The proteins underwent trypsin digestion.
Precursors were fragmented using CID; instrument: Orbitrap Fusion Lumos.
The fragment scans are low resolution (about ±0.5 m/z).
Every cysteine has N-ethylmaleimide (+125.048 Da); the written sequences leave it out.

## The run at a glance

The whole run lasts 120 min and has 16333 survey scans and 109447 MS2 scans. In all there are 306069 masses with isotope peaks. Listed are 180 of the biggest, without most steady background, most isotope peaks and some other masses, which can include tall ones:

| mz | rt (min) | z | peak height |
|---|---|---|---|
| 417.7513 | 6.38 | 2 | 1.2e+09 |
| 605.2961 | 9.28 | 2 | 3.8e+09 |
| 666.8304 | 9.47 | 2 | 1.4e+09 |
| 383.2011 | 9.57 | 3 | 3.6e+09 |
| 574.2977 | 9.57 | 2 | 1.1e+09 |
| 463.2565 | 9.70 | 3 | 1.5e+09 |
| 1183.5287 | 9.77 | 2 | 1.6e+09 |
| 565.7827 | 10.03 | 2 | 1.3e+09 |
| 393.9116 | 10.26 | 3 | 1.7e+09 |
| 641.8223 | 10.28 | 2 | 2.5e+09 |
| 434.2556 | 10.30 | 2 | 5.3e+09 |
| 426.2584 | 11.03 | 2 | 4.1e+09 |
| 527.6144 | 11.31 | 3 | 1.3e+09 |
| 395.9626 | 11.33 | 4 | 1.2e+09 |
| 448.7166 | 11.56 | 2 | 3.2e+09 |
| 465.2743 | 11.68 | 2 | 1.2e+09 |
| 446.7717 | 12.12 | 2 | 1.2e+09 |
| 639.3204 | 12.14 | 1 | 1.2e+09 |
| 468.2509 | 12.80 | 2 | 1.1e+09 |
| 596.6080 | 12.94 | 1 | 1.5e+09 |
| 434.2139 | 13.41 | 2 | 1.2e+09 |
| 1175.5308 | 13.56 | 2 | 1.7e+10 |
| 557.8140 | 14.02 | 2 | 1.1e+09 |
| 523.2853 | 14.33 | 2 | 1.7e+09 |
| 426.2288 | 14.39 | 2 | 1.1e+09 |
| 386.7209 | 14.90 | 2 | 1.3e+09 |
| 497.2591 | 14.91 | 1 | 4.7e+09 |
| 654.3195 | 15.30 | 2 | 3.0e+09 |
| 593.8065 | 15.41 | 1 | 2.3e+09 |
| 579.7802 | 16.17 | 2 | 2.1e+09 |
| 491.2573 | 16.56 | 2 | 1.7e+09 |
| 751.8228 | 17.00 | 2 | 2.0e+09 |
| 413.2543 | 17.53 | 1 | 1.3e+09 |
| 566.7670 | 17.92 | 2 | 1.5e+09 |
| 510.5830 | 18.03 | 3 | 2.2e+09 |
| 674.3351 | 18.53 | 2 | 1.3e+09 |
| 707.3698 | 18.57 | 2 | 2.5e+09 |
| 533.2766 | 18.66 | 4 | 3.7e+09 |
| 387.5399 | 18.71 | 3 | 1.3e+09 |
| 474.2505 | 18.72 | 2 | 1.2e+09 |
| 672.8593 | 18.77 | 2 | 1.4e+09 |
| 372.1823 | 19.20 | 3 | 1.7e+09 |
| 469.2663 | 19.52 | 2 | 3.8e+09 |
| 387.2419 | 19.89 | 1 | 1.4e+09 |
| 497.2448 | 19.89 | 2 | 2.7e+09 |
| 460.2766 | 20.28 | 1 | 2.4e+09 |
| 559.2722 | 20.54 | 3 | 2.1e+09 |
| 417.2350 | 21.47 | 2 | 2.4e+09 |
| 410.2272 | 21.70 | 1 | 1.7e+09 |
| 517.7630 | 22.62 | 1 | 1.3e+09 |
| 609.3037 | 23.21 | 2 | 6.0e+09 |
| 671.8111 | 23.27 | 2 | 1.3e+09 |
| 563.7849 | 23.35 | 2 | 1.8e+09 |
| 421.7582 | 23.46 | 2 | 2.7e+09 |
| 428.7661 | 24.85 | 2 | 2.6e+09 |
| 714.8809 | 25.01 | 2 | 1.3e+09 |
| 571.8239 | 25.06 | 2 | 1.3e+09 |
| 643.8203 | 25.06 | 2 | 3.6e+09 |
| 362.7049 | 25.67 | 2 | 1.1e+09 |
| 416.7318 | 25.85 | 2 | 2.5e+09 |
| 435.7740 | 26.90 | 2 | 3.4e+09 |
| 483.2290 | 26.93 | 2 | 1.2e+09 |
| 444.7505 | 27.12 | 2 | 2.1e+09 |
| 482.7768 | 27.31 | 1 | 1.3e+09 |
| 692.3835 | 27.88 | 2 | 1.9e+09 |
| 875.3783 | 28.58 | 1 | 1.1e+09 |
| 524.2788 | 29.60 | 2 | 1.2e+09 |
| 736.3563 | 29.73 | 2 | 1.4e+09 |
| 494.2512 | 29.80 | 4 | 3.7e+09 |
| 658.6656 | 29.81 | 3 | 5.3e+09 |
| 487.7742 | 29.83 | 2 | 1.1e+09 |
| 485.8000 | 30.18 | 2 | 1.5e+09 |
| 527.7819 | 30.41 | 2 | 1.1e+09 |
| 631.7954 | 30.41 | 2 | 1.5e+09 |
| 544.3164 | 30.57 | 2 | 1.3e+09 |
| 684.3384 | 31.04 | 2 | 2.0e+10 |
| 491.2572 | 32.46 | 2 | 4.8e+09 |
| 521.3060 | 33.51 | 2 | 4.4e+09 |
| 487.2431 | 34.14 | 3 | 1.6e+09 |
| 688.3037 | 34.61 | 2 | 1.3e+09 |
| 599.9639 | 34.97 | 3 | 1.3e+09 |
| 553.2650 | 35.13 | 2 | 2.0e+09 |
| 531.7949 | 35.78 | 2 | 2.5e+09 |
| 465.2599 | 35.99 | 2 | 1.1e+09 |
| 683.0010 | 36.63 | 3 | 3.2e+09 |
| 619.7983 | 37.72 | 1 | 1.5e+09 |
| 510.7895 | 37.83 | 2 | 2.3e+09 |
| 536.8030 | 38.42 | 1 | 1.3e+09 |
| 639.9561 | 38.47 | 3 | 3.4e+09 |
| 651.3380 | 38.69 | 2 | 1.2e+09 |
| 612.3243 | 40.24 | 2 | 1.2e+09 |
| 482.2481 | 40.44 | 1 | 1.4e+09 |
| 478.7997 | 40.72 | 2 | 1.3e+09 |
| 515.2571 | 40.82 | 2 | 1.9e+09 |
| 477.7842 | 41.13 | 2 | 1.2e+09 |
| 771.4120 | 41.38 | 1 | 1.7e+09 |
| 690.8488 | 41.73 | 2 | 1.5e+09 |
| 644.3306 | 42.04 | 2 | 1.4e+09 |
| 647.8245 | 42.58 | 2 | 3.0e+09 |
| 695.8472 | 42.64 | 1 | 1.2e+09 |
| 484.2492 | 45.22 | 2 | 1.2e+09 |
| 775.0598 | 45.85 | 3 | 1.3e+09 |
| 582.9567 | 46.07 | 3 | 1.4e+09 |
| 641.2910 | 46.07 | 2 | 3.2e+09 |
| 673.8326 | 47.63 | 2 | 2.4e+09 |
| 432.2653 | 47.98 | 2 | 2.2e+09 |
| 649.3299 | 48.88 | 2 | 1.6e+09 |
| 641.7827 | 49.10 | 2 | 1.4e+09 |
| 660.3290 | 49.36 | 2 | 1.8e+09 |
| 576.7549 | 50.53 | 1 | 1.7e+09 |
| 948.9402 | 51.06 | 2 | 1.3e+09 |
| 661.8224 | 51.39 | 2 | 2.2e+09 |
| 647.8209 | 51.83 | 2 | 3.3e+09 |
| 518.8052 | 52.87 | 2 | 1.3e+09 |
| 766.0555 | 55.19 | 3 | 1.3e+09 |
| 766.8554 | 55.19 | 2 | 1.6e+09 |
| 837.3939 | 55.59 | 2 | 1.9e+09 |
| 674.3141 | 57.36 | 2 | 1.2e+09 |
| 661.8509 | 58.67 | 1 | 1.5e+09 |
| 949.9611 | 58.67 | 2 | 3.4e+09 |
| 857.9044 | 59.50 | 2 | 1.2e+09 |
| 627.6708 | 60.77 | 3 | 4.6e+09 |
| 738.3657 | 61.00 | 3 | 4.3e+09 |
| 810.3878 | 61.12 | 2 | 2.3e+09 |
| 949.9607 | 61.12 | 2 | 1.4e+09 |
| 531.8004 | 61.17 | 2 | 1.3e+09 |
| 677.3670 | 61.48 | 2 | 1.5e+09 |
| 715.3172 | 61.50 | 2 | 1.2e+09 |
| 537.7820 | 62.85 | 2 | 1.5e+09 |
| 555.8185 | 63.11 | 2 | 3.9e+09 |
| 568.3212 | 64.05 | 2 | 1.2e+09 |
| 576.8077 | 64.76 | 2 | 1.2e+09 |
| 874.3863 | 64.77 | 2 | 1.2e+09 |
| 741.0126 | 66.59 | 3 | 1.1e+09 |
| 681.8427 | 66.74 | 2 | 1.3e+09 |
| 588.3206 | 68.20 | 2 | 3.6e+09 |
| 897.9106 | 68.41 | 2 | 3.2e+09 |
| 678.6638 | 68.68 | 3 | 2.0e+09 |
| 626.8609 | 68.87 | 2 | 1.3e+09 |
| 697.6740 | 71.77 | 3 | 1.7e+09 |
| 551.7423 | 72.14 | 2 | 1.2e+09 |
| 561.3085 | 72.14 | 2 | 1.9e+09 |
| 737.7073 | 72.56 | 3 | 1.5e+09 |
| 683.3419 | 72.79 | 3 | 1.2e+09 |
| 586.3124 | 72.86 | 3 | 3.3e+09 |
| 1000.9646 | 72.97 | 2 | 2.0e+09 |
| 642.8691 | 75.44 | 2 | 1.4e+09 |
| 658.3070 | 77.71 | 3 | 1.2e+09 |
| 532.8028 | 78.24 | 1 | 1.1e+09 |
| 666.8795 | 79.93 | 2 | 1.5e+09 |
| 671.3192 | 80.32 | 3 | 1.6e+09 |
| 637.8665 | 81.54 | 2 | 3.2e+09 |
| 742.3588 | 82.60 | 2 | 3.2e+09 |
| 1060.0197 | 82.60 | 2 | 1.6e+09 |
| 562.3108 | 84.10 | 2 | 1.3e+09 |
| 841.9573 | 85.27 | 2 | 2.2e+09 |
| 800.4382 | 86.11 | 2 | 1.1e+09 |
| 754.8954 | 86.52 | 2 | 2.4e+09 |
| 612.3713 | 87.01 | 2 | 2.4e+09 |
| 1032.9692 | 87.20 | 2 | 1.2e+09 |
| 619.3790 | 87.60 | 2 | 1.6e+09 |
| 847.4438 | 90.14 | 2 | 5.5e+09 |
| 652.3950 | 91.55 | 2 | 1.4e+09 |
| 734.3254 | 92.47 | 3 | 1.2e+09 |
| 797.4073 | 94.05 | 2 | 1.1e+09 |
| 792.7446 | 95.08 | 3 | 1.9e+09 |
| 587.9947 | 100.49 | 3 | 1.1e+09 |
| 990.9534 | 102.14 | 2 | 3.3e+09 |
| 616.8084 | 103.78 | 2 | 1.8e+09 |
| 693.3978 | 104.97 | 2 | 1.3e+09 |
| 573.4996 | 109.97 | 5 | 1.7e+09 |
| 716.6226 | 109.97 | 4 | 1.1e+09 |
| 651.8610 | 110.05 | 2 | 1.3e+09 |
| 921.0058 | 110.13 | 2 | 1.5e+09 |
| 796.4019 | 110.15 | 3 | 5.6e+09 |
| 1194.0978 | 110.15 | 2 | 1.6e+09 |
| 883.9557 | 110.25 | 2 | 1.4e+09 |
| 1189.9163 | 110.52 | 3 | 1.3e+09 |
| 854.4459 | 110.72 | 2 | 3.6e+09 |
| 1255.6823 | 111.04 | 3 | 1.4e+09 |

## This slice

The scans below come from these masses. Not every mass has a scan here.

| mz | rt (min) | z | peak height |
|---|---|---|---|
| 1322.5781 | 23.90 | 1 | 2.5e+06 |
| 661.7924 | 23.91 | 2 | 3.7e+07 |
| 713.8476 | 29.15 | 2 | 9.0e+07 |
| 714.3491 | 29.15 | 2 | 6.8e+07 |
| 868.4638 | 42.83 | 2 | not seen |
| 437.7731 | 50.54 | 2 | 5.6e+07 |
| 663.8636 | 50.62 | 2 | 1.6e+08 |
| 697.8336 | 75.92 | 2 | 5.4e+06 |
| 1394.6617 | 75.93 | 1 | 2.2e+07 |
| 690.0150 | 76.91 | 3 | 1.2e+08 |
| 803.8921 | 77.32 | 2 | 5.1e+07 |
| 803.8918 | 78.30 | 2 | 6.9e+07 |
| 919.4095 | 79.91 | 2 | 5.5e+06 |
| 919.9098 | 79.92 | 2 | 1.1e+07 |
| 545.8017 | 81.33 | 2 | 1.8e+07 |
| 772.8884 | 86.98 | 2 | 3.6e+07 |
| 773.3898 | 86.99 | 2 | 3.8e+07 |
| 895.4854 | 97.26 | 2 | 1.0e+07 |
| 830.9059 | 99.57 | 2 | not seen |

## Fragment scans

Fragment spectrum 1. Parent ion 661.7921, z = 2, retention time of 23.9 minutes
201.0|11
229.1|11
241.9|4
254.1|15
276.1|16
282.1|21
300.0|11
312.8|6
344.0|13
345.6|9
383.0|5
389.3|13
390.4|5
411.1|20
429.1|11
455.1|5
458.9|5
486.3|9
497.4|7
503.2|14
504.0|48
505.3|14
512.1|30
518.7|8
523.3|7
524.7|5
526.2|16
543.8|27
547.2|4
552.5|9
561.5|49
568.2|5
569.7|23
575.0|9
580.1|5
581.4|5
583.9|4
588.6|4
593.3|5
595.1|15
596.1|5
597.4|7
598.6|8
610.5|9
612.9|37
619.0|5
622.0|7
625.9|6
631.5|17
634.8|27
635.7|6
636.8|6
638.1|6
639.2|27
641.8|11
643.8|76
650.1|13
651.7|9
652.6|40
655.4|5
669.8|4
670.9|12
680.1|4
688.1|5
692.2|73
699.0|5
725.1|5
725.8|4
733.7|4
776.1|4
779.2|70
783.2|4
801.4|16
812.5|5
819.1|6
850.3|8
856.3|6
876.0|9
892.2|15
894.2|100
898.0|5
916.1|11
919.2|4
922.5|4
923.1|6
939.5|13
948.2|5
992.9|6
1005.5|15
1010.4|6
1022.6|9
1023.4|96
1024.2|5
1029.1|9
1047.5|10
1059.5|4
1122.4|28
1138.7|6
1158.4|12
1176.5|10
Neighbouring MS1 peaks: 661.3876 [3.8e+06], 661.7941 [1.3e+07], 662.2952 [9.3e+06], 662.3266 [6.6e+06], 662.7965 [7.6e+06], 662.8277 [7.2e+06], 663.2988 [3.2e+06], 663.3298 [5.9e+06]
Possible identities:
1) EAVEDSGMDLEK [very high]
Peak annotations: 201.0 is b2, 276.1 is y2, 282.1 is b3-H2O, 300.0 is b3, 389.3 is y3, 390.4 is y3 isotope, 411.1 is b4-H2O, 429.1 is b4, 504.0 is y4, 512.1 is y9++, 526.2 is b5-H2O, 561.5 is y10++, 652.6 is prec-H2O++, 688.1 is b7, 692.2 is y6, 779.2 is y7, 819.1 is b8, 894.2 is y8, 916.1 is b9-H2O, 1023.4 is y9, 1024.2 is y9 isotope, 1122.4 is y10, 1158.4 is b11-H2O, 1176.5 is b11 or y11-NH3

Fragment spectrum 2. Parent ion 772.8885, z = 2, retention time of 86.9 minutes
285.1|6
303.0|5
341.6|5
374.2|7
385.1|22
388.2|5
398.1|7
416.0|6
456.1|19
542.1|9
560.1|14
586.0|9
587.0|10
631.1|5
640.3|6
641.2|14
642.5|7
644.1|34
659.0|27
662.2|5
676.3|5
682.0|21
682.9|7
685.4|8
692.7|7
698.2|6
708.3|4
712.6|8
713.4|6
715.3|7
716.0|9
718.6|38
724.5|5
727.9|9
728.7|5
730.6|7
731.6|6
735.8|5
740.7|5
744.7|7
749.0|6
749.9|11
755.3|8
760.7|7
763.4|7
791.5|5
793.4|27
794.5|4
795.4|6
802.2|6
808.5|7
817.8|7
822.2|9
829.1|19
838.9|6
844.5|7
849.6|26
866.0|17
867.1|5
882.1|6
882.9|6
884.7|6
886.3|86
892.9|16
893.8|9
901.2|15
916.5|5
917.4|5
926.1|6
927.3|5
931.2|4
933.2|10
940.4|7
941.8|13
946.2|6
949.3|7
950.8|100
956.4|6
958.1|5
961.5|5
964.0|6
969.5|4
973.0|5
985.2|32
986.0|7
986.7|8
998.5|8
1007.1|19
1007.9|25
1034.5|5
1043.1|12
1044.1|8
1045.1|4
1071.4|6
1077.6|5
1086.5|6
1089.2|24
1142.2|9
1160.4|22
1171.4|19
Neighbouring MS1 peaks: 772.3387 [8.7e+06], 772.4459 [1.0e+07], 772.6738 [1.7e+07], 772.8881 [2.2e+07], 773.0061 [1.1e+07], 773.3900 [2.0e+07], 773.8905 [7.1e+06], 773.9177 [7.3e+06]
Possible identities:
1) EMIWVGGGAGMAPLR [very high]
Peak annotations: 385.1 is y3, 456.1 is y4, 542.1 is b4-H2O, 560.1 is b4, 586.0 is y12++, 631.1 is a5, 641.2 is b5-H2O, 644.1 is y6, 659.0 is b5, 715.3 is y7, 716.0 is b6, 802.2 is a8, 829.1 is y9, 886.3 is y10, 901.2 is b9, 985.2 is y11, 1071.4 is b11-H2O, 1089.2 is b11, 1160.4 is b12, 1171.4 is y12

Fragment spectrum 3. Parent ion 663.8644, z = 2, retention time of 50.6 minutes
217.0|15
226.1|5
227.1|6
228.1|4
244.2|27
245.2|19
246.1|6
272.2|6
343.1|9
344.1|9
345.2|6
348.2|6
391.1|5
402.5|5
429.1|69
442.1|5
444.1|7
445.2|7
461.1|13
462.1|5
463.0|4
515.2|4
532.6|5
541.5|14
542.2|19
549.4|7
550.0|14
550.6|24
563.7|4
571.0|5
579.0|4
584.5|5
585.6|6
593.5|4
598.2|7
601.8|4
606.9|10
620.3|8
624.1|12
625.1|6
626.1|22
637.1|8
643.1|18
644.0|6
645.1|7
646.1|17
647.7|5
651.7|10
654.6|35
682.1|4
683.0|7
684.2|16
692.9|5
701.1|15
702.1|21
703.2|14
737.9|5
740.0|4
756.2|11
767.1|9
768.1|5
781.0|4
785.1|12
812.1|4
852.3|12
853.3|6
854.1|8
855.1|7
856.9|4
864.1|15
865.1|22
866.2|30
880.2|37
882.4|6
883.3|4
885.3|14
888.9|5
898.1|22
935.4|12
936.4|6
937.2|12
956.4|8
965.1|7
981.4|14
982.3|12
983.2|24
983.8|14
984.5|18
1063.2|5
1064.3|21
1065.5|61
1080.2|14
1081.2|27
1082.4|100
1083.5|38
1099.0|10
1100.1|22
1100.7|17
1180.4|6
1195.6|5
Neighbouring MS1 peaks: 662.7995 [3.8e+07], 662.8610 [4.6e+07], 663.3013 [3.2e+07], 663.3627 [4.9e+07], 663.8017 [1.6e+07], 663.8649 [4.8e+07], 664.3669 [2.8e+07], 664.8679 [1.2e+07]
Possible identities:
1) VGDVAEITIPQGK [very high]
Peak annotations: 343.1 is a4, 429.1 is y4, 442.1 is b5, 542.2 is y5, 585.6 is y11++, 643.1 is y6, 644.0 is y6 isotope, 654.6 is prec-H2O++, 684.2 is b7, 756.2 is y7, 880.2 is b9-H2O, 885.3 is y8, 956.4 is y9, 1180.4 is b12

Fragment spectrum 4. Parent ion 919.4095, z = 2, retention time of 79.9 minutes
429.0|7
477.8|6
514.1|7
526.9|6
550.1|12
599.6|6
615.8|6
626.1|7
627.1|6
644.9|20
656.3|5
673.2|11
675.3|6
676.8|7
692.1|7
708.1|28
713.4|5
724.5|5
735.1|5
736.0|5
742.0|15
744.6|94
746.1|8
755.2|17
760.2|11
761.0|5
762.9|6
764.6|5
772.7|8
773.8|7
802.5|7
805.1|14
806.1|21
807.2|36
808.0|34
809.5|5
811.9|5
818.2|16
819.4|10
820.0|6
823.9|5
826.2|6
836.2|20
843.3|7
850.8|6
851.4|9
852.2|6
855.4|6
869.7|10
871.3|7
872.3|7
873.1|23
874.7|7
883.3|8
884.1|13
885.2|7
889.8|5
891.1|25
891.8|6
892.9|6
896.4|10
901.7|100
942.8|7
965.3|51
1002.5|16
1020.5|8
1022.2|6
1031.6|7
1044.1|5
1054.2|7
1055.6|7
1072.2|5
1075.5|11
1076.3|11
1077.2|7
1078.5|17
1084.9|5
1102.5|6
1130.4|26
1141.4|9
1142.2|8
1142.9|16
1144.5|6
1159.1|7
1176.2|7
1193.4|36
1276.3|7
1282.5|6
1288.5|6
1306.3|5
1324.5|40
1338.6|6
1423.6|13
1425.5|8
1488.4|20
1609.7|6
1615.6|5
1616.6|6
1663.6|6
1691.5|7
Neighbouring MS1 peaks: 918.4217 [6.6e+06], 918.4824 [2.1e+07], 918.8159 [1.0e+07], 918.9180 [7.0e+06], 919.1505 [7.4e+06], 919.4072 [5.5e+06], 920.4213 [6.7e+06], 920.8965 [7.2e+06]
Possible identities:
1) VEGEVMDIEQGTCFR [very high]
Peak annotations: 514.1 is b5, 550.1 is y3, 708.1 is y5, 742.0 is b7-H2O, 760.2 is b7, 818.2 is y6-H2O, 819.4 is y6-H2O isotope, 836.2 is y6, 855.4 is b8-H2O, 869.7 is y14++, 965.3 is y7, 1002.5 is b9, 1078.5 is y8, 1102.5 is a10, 1130.4 is b10, 1193.4 is y9, 1288.5 is b12, 1324.5 is y10, 1423.6 is y11, 1609.7 is y13, 1663.6 is b14

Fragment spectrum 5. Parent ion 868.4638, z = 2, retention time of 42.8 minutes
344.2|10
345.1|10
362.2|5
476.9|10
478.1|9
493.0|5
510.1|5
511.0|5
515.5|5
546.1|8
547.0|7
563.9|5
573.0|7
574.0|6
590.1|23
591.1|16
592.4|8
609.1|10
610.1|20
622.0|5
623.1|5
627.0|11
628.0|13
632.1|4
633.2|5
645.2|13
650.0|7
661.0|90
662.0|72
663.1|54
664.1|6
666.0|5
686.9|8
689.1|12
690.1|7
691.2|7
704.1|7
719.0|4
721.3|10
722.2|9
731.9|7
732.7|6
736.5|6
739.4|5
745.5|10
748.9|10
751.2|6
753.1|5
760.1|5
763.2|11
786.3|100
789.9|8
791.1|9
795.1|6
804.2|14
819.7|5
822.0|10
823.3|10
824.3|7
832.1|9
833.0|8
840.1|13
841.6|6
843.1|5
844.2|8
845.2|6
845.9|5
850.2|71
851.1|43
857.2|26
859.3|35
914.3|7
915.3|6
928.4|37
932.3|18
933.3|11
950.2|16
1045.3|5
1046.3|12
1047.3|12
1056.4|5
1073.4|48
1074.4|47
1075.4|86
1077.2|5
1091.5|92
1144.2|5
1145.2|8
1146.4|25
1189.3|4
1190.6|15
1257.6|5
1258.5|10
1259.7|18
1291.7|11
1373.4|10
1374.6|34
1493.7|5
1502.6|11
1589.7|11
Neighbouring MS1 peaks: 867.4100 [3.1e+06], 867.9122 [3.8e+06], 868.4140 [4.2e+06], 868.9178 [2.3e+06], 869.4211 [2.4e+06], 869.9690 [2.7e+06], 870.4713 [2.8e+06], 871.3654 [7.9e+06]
Possible identities:
1) QNTTTVYAAPGSTVVVK [very high]
Peak annotations: 345.1 is y3, 546.1 is b5, 628.0 is b6-NH3, 632.1 is y6, 645.2 is b6, 786.3 is y8, 791.1 is b7-NH3, 804.2 is y16++, 857.2 is y9, 859.3 is prec-H2O++, 928.4 is y10, 932.3 is b9-H2O, 950.2 is b9, 1091.5 is y11, 1190.6 is y12, 1291.7 is y13, 1373.4 is b14-H2O, 1374.6 is b14-NH3 or y14-H2O, 1493.7 is y15, 1589.7 is b16

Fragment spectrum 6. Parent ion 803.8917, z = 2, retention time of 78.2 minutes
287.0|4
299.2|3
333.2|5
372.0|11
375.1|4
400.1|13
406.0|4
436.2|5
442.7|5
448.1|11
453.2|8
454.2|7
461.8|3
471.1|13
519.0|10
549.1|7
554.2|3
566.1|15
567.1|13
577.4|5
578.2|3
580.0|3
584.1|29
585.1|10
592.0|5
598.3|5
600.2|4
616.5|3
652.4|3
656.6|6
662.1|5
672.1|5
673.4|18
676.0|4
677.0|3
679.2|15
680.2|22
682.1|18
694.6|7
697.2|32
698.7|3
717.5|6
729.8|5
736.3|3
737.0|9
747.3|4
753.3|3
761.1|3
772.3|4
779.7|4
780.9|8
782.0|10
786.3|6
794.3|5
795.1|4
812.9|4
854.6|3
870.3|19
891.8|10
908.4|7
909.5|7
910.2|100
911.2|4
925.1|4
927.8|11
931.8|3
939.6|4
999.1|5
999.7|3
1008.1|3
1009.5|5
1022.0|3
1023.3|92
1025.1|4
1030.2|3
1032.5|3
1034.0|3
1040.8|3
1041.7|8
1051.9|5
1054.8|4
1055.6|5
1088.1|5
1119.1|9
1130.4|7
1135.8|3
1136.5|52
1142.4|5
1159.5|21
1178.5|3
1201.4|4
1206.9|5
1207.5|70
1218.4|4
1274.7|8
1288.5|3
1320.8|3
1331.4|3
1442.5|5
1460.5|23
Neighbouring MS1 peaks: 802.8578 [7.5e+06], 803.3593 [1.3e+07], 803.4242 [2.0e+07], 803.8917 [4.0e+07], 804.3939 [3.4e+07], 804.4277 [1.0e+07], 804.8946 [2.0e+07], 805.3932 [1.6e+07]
Possible identities:
1) TANIALICYADGEK [very high]
Peak annotations: 287.0 is b3, 333.2 is y3, 372.0 is a4, 400.1 is b4, 448.1 is y4, 453.2 is b5-H2O, 471.1 is b5, 519.0 is y5, 566.1 is b6-H2O, 584.1 is b6, 585.1 is b6 isotope, 679.2 is b7-H2O, 680.2 is b7-NH3, 682.1 is y6, 697.2 is b7, 908.4 is b8-NH3, 910.2 is y7, 911.2 is y7 isotope, 1023.3 is y8, 1136.5 is y9, 1142.4 is b10-NH3, 1159.5 is b10, 1207.5 is y10, 1331.4 is b12, 1442.5 is b13-H2O, 1460.5 is b13

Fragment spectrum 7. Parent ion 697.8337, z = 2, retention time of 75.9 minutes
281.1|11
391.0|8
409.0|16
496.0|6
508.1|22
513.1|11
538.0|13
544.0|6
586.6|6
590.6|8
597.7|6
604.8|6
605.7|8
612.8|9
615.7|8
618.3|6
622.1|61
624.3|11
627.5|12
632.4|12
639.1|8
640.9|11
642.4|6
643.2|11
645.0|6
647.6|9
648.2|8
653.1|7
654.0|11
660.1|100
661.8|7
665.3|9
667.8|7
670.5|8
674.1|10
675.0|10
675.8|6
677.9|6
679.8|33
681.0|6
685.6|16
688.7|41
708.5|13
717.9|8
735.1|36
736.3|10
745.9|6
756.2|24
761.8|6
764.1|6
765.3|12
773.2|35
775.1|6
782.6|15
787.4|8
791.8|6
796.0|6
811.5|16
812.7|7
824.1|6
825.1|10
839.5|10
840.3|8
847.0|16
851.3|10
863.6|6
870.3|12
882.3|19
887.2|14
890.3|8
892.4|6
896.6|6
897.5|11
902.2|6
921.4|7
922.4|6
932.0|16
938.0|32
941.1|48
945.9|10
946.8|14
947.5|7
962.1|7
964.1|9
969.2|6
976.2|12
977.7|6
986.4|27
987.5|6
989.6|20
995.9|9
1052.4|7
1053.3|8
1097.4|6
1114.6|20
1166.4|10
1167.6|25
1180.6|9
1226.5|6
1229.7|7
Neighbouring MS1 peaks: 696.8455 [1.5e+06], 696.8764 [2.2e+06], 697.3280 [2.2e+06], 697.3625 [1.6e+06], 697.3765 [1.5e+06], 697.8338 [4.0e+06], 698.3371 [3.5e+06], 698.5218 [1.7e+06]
Possible identities:
1) VVEANFLNVQDM[Oxidation] [very high]
Peak annotations: 281.1 is y2, 391.0 is y3-H2O, 409.0 is y3, 496.0 is b5-NH3, 508.1 is y4, 513.1 is b5, 622.1 is y5, 643.2 is b6-NH3, 660.1 is b6, 688.7 is prec-H2O++, 735.1 is y6, 736.3 is y6 isotope, 756.2 is b7-NH3, 773.2 is b7, 870.3 is b8-NH3, 882.3 is y7, 887.2 is b8, 986.4 is b9, 987.5 is b9 isotope, 1097.4 is b10-NH3, 1114.6 is b10

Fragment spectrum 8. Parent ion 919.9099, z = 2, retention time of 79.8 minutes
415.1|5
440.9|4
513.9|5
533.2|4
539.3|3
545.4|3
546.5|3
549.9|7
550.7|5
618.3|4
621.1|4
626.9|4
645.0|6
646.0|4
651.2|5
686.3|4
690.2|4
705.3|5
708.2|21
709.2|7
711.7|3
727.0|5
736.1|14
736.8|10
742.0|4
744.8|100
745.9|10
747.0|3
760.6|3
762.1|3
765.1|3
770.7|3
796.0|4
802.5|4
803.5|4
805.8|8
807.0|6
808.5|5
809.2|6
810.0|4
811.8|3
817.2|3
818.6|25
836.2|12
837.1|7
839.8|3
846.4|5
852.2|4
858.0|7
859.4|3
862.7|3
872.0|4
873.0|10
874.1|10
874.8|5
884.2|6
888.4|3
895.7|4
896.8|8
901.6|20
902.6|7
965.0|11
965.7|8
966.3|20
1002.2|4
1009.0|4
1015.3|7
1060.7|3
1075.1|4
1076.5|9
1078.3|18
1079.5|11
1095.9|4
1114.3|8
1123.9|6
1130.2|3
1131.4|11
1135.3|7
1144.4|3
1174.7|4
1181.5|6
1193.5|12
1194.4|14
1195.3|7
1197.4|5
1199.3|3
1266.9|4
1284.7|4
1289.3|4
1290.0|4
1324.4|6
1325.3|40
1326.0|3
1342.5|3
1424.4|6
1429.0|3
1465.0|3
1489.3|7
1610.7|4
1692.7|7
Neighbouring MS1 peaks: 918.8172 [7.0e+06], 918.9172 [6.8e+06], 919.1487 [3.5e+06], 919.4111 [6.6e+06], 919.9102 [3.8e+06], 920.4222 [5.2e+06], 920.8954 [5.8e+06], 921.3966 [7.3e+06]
Possible identities:
1) VEGEVMDIEQ[Deamidated]GTCFR [low]
2) VEGEVMDIEQGTCFR selected as M+1 [low]
Peak annotations for the first candidate: 415.1 is b4, 651.2 is y4, 690.2 is y5-H2O, 708.2 is y5, 709.2 is y5 isotope, 873.0 is b8, 966.3 is y7, 1002.2 is b9, 1114.3 is b10-NH3, 1131.4 is b10, 1194.4 is y9, 1195.3 is y9 isotope, 1325.3 is y10, 1424.4 is y11, 1610.7 is y13

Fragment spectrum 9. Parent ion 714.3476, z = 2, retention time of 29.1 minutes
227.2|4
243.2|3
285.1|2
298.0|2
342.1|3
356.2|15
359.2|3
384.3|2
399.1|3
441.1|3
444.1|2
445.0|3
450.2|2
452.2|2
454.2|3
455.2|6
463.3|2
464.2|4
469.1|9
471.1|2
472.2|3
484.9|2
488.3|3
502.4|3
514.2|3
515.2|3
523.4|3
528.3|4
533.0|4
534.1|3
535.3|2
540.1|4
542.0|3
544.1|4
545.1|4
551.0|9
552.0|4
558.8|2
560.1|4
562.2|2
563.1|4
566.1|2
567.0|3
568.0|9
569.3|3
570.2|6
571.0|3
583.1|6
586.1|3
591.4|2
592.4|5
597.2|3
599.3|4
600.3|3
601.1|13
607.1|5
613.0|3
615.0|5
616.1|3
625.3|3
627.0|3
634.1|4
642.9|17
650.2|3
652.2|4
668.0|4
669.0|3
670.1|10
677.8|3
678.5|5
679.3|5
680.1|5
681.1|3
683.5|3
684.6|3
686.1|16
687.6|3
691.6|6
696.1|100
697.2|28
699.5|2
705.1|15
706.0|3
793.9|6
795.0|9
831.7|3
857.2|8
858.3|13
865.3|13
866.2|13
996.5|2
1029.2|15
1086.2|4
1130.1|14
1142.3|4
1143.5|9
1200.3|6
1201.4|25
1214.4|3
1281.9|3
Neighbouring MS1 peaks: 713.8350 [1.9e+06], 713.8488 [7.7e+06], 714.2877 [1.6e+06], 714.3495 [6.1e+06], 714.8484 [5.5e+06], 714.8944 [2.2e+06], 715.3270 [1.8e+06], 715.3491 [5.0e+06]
Possible identities:
1) LIATYAN[Deamidated]EDGTMK [very low]
2) LIATYANEDGTMK selected as M+1 [very low]
Peak annotations for the first candidate: 298.0 is b3, 399.1 is b4, 533.0 is y5-H2O, 544.1 is b5-H2O, 551.0 is y5, 562.2 is b5, 601.1 is y11++, 705.1 is prec-H2O++, 795.0 is y7, 1029.2 is y9, 1130.1 is y10, 1201.4 is y11

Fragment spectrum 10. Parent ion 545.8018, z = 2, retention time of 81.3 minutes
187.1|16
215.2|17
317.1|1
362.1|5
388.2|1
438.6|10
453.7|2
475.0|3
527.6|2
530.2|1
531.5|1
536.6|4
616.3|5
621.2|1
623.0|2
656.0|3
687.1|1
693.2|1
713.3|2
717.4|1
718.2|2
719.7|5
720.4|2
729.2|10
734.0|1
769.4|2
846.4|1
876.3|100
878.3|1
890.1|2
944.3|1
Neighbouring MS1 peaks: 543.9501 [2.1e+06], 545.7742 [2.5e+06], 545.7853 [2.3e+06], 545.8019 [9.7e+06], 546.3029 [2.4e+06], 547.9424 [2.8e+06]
Possible identities:
1) TIFICGLAK [very high]
Peak annotations: 187.1 is a2, 215.2 is b2, 362.1 is b3, 438.6 is y7++, 475.0 is b4, 536.6 is prec-H2O++, 616.3 is y5, 729.2 is y6, 876.3 is y7

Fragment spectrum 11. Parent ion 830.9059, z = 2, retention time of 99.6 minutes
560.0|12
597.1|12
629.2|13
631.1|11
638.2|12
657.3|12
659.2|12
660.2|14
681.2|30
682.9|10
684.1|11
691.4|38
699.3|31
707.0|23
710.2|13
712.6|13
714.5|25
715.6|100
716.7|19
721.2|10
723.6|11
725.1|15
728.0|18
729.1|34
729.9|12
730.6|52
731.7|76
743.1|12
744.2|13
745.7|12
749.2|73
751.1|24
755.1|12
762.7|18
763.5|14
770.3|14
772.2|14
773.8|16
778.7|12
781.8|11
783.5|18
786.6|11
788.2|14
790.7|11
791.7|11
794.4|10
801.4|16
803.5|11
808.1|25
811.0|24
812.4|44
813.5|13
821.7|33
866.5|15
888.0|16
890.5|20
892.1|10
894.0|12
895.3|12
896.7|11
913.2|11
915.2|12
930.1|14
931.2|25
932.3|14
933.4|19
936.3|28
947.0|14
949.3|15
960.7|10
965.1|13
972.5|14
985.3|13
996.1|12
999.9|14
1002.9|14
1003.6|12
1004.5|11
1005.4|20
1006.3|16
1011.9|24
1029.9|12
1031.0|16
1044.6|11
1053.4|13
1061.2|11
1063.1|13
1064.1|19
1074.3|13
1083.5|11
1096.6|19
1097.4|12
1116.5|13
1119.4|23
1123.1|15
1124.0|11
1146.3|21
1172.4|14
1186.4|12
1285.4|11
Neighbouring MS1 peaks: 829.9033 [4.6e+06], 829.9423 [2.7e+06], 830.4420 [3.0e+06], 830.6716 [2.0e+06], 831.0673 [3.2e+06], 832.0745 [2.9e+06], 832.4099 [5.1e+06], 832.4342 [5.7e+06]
Possible identities: none found

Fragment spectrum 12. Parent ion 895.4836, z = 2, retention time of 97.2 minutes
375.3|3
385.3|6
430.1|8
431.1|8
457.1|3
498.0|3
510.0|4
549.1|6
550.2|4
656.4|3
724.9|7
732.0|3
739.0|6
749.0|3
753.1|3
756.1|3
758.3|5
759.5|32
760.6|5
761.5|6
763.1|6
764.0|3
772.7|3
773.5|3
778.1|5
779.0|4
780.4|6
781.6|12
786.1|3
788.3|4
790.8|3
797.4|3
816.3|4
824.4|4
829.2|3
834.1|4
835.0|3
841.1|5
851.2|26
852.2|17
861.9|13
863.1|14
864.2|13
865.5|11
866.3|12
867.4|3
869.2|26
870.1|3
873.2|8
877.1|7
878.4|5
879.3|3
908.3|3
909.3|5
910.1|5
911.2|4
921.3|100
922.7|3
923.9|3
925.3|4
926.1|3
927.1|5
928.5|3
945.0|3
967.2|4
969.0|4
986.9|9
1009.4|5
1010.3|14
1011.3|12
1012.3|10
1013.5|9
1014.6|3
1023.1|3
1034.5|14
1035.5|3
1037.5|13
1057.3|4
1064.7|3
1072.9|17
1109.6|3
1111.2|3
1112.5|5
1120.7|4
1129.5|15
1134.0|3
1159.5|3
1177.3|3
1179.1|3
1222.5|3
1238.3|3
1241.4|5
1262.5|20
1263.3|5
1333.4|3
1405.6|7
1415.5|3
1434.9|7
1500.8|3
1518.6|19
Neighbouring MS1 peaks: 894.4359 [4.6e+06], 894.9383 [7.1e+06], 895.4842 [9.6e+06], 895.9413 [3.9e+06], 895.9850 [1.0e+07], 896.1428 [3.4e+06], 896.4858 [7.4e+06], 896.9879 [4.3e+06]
Possible identities:
1) NIQTACLPPAGTILPR [very high]
Peak annotations: 457.1 is b4, 739.0 is b6-NH3, 756.1 is b6, 781.6 is y14++, 841.1 is a7, 851.2 is b7-H2O, 869.2 is b7, 870.1 is b7 isotope, 921.3 is y9, 1034.5 is y10, 1035.5 is y10 isotope, 1262.5 is y11, 1263.3 is y11 isotope, 1405.6 is b13, 1518.6 is b14

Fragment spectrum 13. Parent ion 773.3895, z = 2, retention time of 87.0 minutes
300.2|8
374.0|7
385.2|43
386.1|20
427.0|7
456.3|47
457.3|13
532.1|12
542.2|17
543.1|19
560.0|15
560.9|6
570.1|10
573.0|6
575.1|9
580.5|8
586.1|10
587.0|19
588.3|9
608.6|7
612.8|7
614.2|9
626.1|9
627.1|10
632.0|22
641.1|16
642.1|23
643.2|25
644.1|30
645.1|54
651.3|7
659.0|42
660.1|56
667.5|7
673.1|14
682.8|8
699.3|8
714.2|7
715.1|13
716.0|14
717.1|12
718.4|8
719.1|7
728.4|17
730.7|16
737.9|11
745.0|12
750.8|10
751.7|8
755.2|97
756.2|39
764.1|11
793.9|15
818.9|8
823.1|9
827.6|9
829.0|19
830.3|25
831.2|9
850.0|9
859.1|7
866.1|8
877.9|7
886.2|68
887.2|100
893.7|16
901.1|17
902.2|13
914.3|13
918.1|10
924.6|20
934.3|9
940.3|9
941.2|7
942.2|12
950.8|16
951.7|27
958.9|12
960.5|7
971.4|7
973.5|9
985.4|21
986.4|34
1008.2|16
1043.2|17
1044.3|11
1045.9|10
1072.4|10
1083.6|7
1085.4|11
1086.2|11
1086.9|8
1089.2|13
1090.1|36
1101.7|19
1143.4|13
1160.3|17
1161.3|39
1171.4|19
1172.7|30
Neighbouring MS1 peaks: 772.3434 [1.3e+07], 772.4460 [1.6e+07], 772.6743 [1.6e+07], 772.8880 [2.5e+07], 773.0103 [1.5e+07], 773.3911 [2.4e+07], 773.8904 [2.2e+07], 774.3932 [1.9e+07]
Possible identities:
1) EMIWVGGGAGMAPLR selected as M+1 [very high]
Peak annotations: 374.0 is b3, 385.2 is y3, 456.3 is y4, 457.3 is y4 isotope, 532.1 is a4, 542.2 is b4-H2O, 560.0 is b4, 560.9 is b4 isotope, 570.1 is y5-NH3, 626.1 is y6-H2O, 641.1 is b5-H2O, 644.1 is y6, 659.0 is b5, 715.1 is y7, 755.2 is b7-H2O or y8-NH3, 830.3 is b8, 831.2 is b8 isotope, 886.2 is y10, 901.1 is b9, 940.3 is b10-H2O, 941.2 is b10-H2O isotope, 985.4 is y11, 1089.2 is b11, 1160.3 is b12, 1171.4 is y12

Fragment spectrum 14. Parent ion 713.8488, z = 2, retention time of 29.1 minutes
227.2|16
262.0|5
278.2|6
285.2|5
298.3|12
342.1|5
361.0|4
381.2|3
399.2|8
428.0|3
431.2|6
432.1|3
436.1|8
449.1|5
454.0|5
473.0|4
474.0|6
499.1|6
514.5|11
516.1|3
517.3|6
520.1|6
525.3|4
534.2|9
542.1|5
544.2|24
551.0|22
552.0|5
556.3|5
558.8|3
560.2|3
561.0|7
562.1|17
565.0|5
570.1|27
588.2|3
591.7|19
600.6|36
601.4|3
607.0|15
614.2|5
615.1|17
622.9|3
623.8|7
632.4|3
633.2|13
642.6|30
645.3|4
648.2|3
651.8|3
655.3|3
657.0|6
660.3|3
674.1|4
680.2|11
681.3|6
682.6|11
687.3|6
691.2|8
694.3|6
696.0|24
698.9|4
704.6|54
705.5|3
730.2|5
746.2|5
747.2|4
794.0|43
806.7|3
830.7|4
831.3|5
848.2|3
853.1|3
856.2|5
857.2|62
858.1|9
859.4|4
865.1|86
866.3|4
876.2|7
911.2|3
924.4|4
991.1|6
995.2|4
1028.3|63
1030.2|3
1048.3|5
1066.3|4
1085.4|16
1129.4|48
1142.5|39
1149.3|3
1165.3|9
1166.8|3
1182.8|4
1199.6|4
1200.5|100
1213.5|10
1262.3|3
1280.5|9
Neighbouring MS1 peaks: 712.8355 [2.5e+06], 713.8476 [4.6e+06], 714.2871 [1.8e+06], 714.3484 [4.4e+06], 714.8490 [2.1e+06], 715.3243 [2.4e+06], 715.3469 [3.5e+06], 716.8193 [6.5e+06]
Possible identities:
1) LIATYANEDGTMK [very high]
Peak annotations: 227.2 is b2, 278.2 is y2, 298.3 is b3, 381.2 is b4-H2O, 399.2 is b4, 436.1 is y4, 514.5 is y9++, 534.2 is a5, 544.2 is b5-H2O, 551.0 is y5, 552.0 is y5 isotope, 562.1 is b5, 591.7 is y11-H2O++, 600.6 is y11++, 615.1 is b6-H2O, 633.2 is b6, 680.2 is y6, 681.3 is y6 isotope, 704.6 is prec-H2O++, 730.2 is b7-NH3, 794.0 is y7, 865.1 is y8, 866.3 is y8 isotope, 876.2 is b8, 1028.3 is y9, 1048.3 is b10, 1129.4 is y10, 1149.3 is b11, 1200.5 is y11, 1280.5 is b12

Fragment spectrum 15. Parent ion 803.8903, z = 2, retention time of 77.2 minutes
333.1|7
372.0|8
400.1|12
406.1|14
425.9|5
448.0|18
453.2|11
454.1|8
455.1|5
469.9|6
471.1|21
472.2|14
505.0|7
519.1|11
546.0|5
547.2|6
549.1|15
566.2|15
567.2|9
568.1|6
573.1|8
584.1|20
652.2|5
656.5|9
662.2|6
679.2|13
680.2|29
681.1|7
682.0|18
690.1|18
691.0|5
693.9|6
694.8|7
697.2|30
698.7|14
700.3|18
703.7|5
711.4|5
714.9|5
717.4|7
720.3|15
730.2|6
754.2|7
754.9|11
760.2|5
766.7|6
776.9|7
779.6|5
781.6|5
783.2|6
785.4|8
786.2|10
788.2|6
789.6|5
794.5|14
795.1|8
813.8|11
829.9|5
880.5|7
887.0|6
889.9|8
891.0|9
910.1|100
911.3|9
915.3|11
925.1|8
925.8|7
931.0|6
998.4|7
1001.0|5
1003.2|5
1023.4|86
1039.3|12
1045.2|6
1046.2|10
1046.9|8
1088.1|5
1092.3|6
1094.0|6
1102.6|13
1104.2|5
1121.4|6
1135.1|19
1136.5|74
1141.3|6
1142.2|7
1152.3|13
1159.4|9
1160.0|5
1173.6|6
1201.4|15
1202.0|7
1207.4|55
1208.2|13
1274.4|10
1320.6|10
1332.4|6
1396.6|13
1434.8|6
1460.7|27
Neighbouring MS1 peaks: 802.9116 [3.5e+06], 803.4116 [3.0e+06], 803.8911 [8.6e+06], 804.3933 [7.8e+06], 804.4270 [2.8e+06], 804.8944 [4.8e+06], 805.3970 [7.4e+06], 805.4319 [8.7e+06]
Same precursor as scan 6. Shared peaks include that scan's y3, y4, y5, y6, y7, y8, y9 and y10.
Possible identities:
1) TANIALICYADGEK [very high]
Peak annotations: 333.1 is y3, 372.0 is a4, 400.1 is b4, 448.0 is y4, 453.2 is b5-H2O, 471.1 is b5, 519.1 is y5, 566.2 is b6-H2O, 584.1 is b6, 679.2 is b7-H2O, 680.2 is b7-NH3, 681.1 is b7-NH3 isotope, 682.0 is y6, 697.2 is b7, 794.5 is prec-H2O++, 910.1 is y7, 911.3 is y7 isotope, 1023.4 is y8, 1136.5 is y9, 1141.3 is b10-H2O, 1159.4 is b10, 1207.4 is y10, 1208.2 is y10 isotope, 1274.4 is b11, 1320.6 is y11, 1460.7 is b13

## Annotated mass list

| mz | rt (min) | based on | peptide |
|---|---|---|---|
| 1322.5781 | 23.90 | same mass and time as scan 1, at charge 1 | EAVEDSGMDLEK |
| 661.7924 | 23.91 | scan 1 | EAVEDSGMDLEK |
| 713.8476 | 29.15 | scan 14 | LIATYANEDGTMK |
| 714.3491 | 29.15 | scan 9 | LIATYAN[Deamidated]EDGTMK (only a guess) |
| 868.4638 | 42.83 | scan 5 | QNTTTVYAAPGSTVVVK |
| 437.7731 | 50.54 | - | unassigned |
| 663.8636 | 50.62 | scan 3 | VGDVAEITIPQGK |
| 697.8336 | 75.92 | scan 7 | VVEANFLNVQDM[Oxidation] |
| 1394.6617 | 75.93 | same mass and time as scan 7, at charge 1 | VVEANFLNVQDM[Oxidation] |
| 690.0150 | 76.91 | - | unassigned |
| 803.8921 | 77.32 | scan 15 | TANIALICYADGEK |
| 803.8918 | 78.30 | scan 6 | TANIALICYADGEK |
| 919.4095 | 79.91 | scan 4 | VEGEVMDIEQGTCFR |
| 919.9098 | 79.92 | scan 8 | VEGEVMDIEQ[Deamidated]GTCFR (uncertain) |
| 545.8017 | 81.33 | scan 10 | TIFICGLAK |
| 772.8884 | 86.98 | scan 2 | EMIWVGGGAGMAPLR |
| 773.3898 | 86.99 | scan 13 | EMIWVGGGAGMAPLR selected as M+1 |
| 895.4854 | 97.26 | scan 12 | NIQTACLPPAGTILPR |
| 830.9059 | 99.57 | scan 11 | unassigned |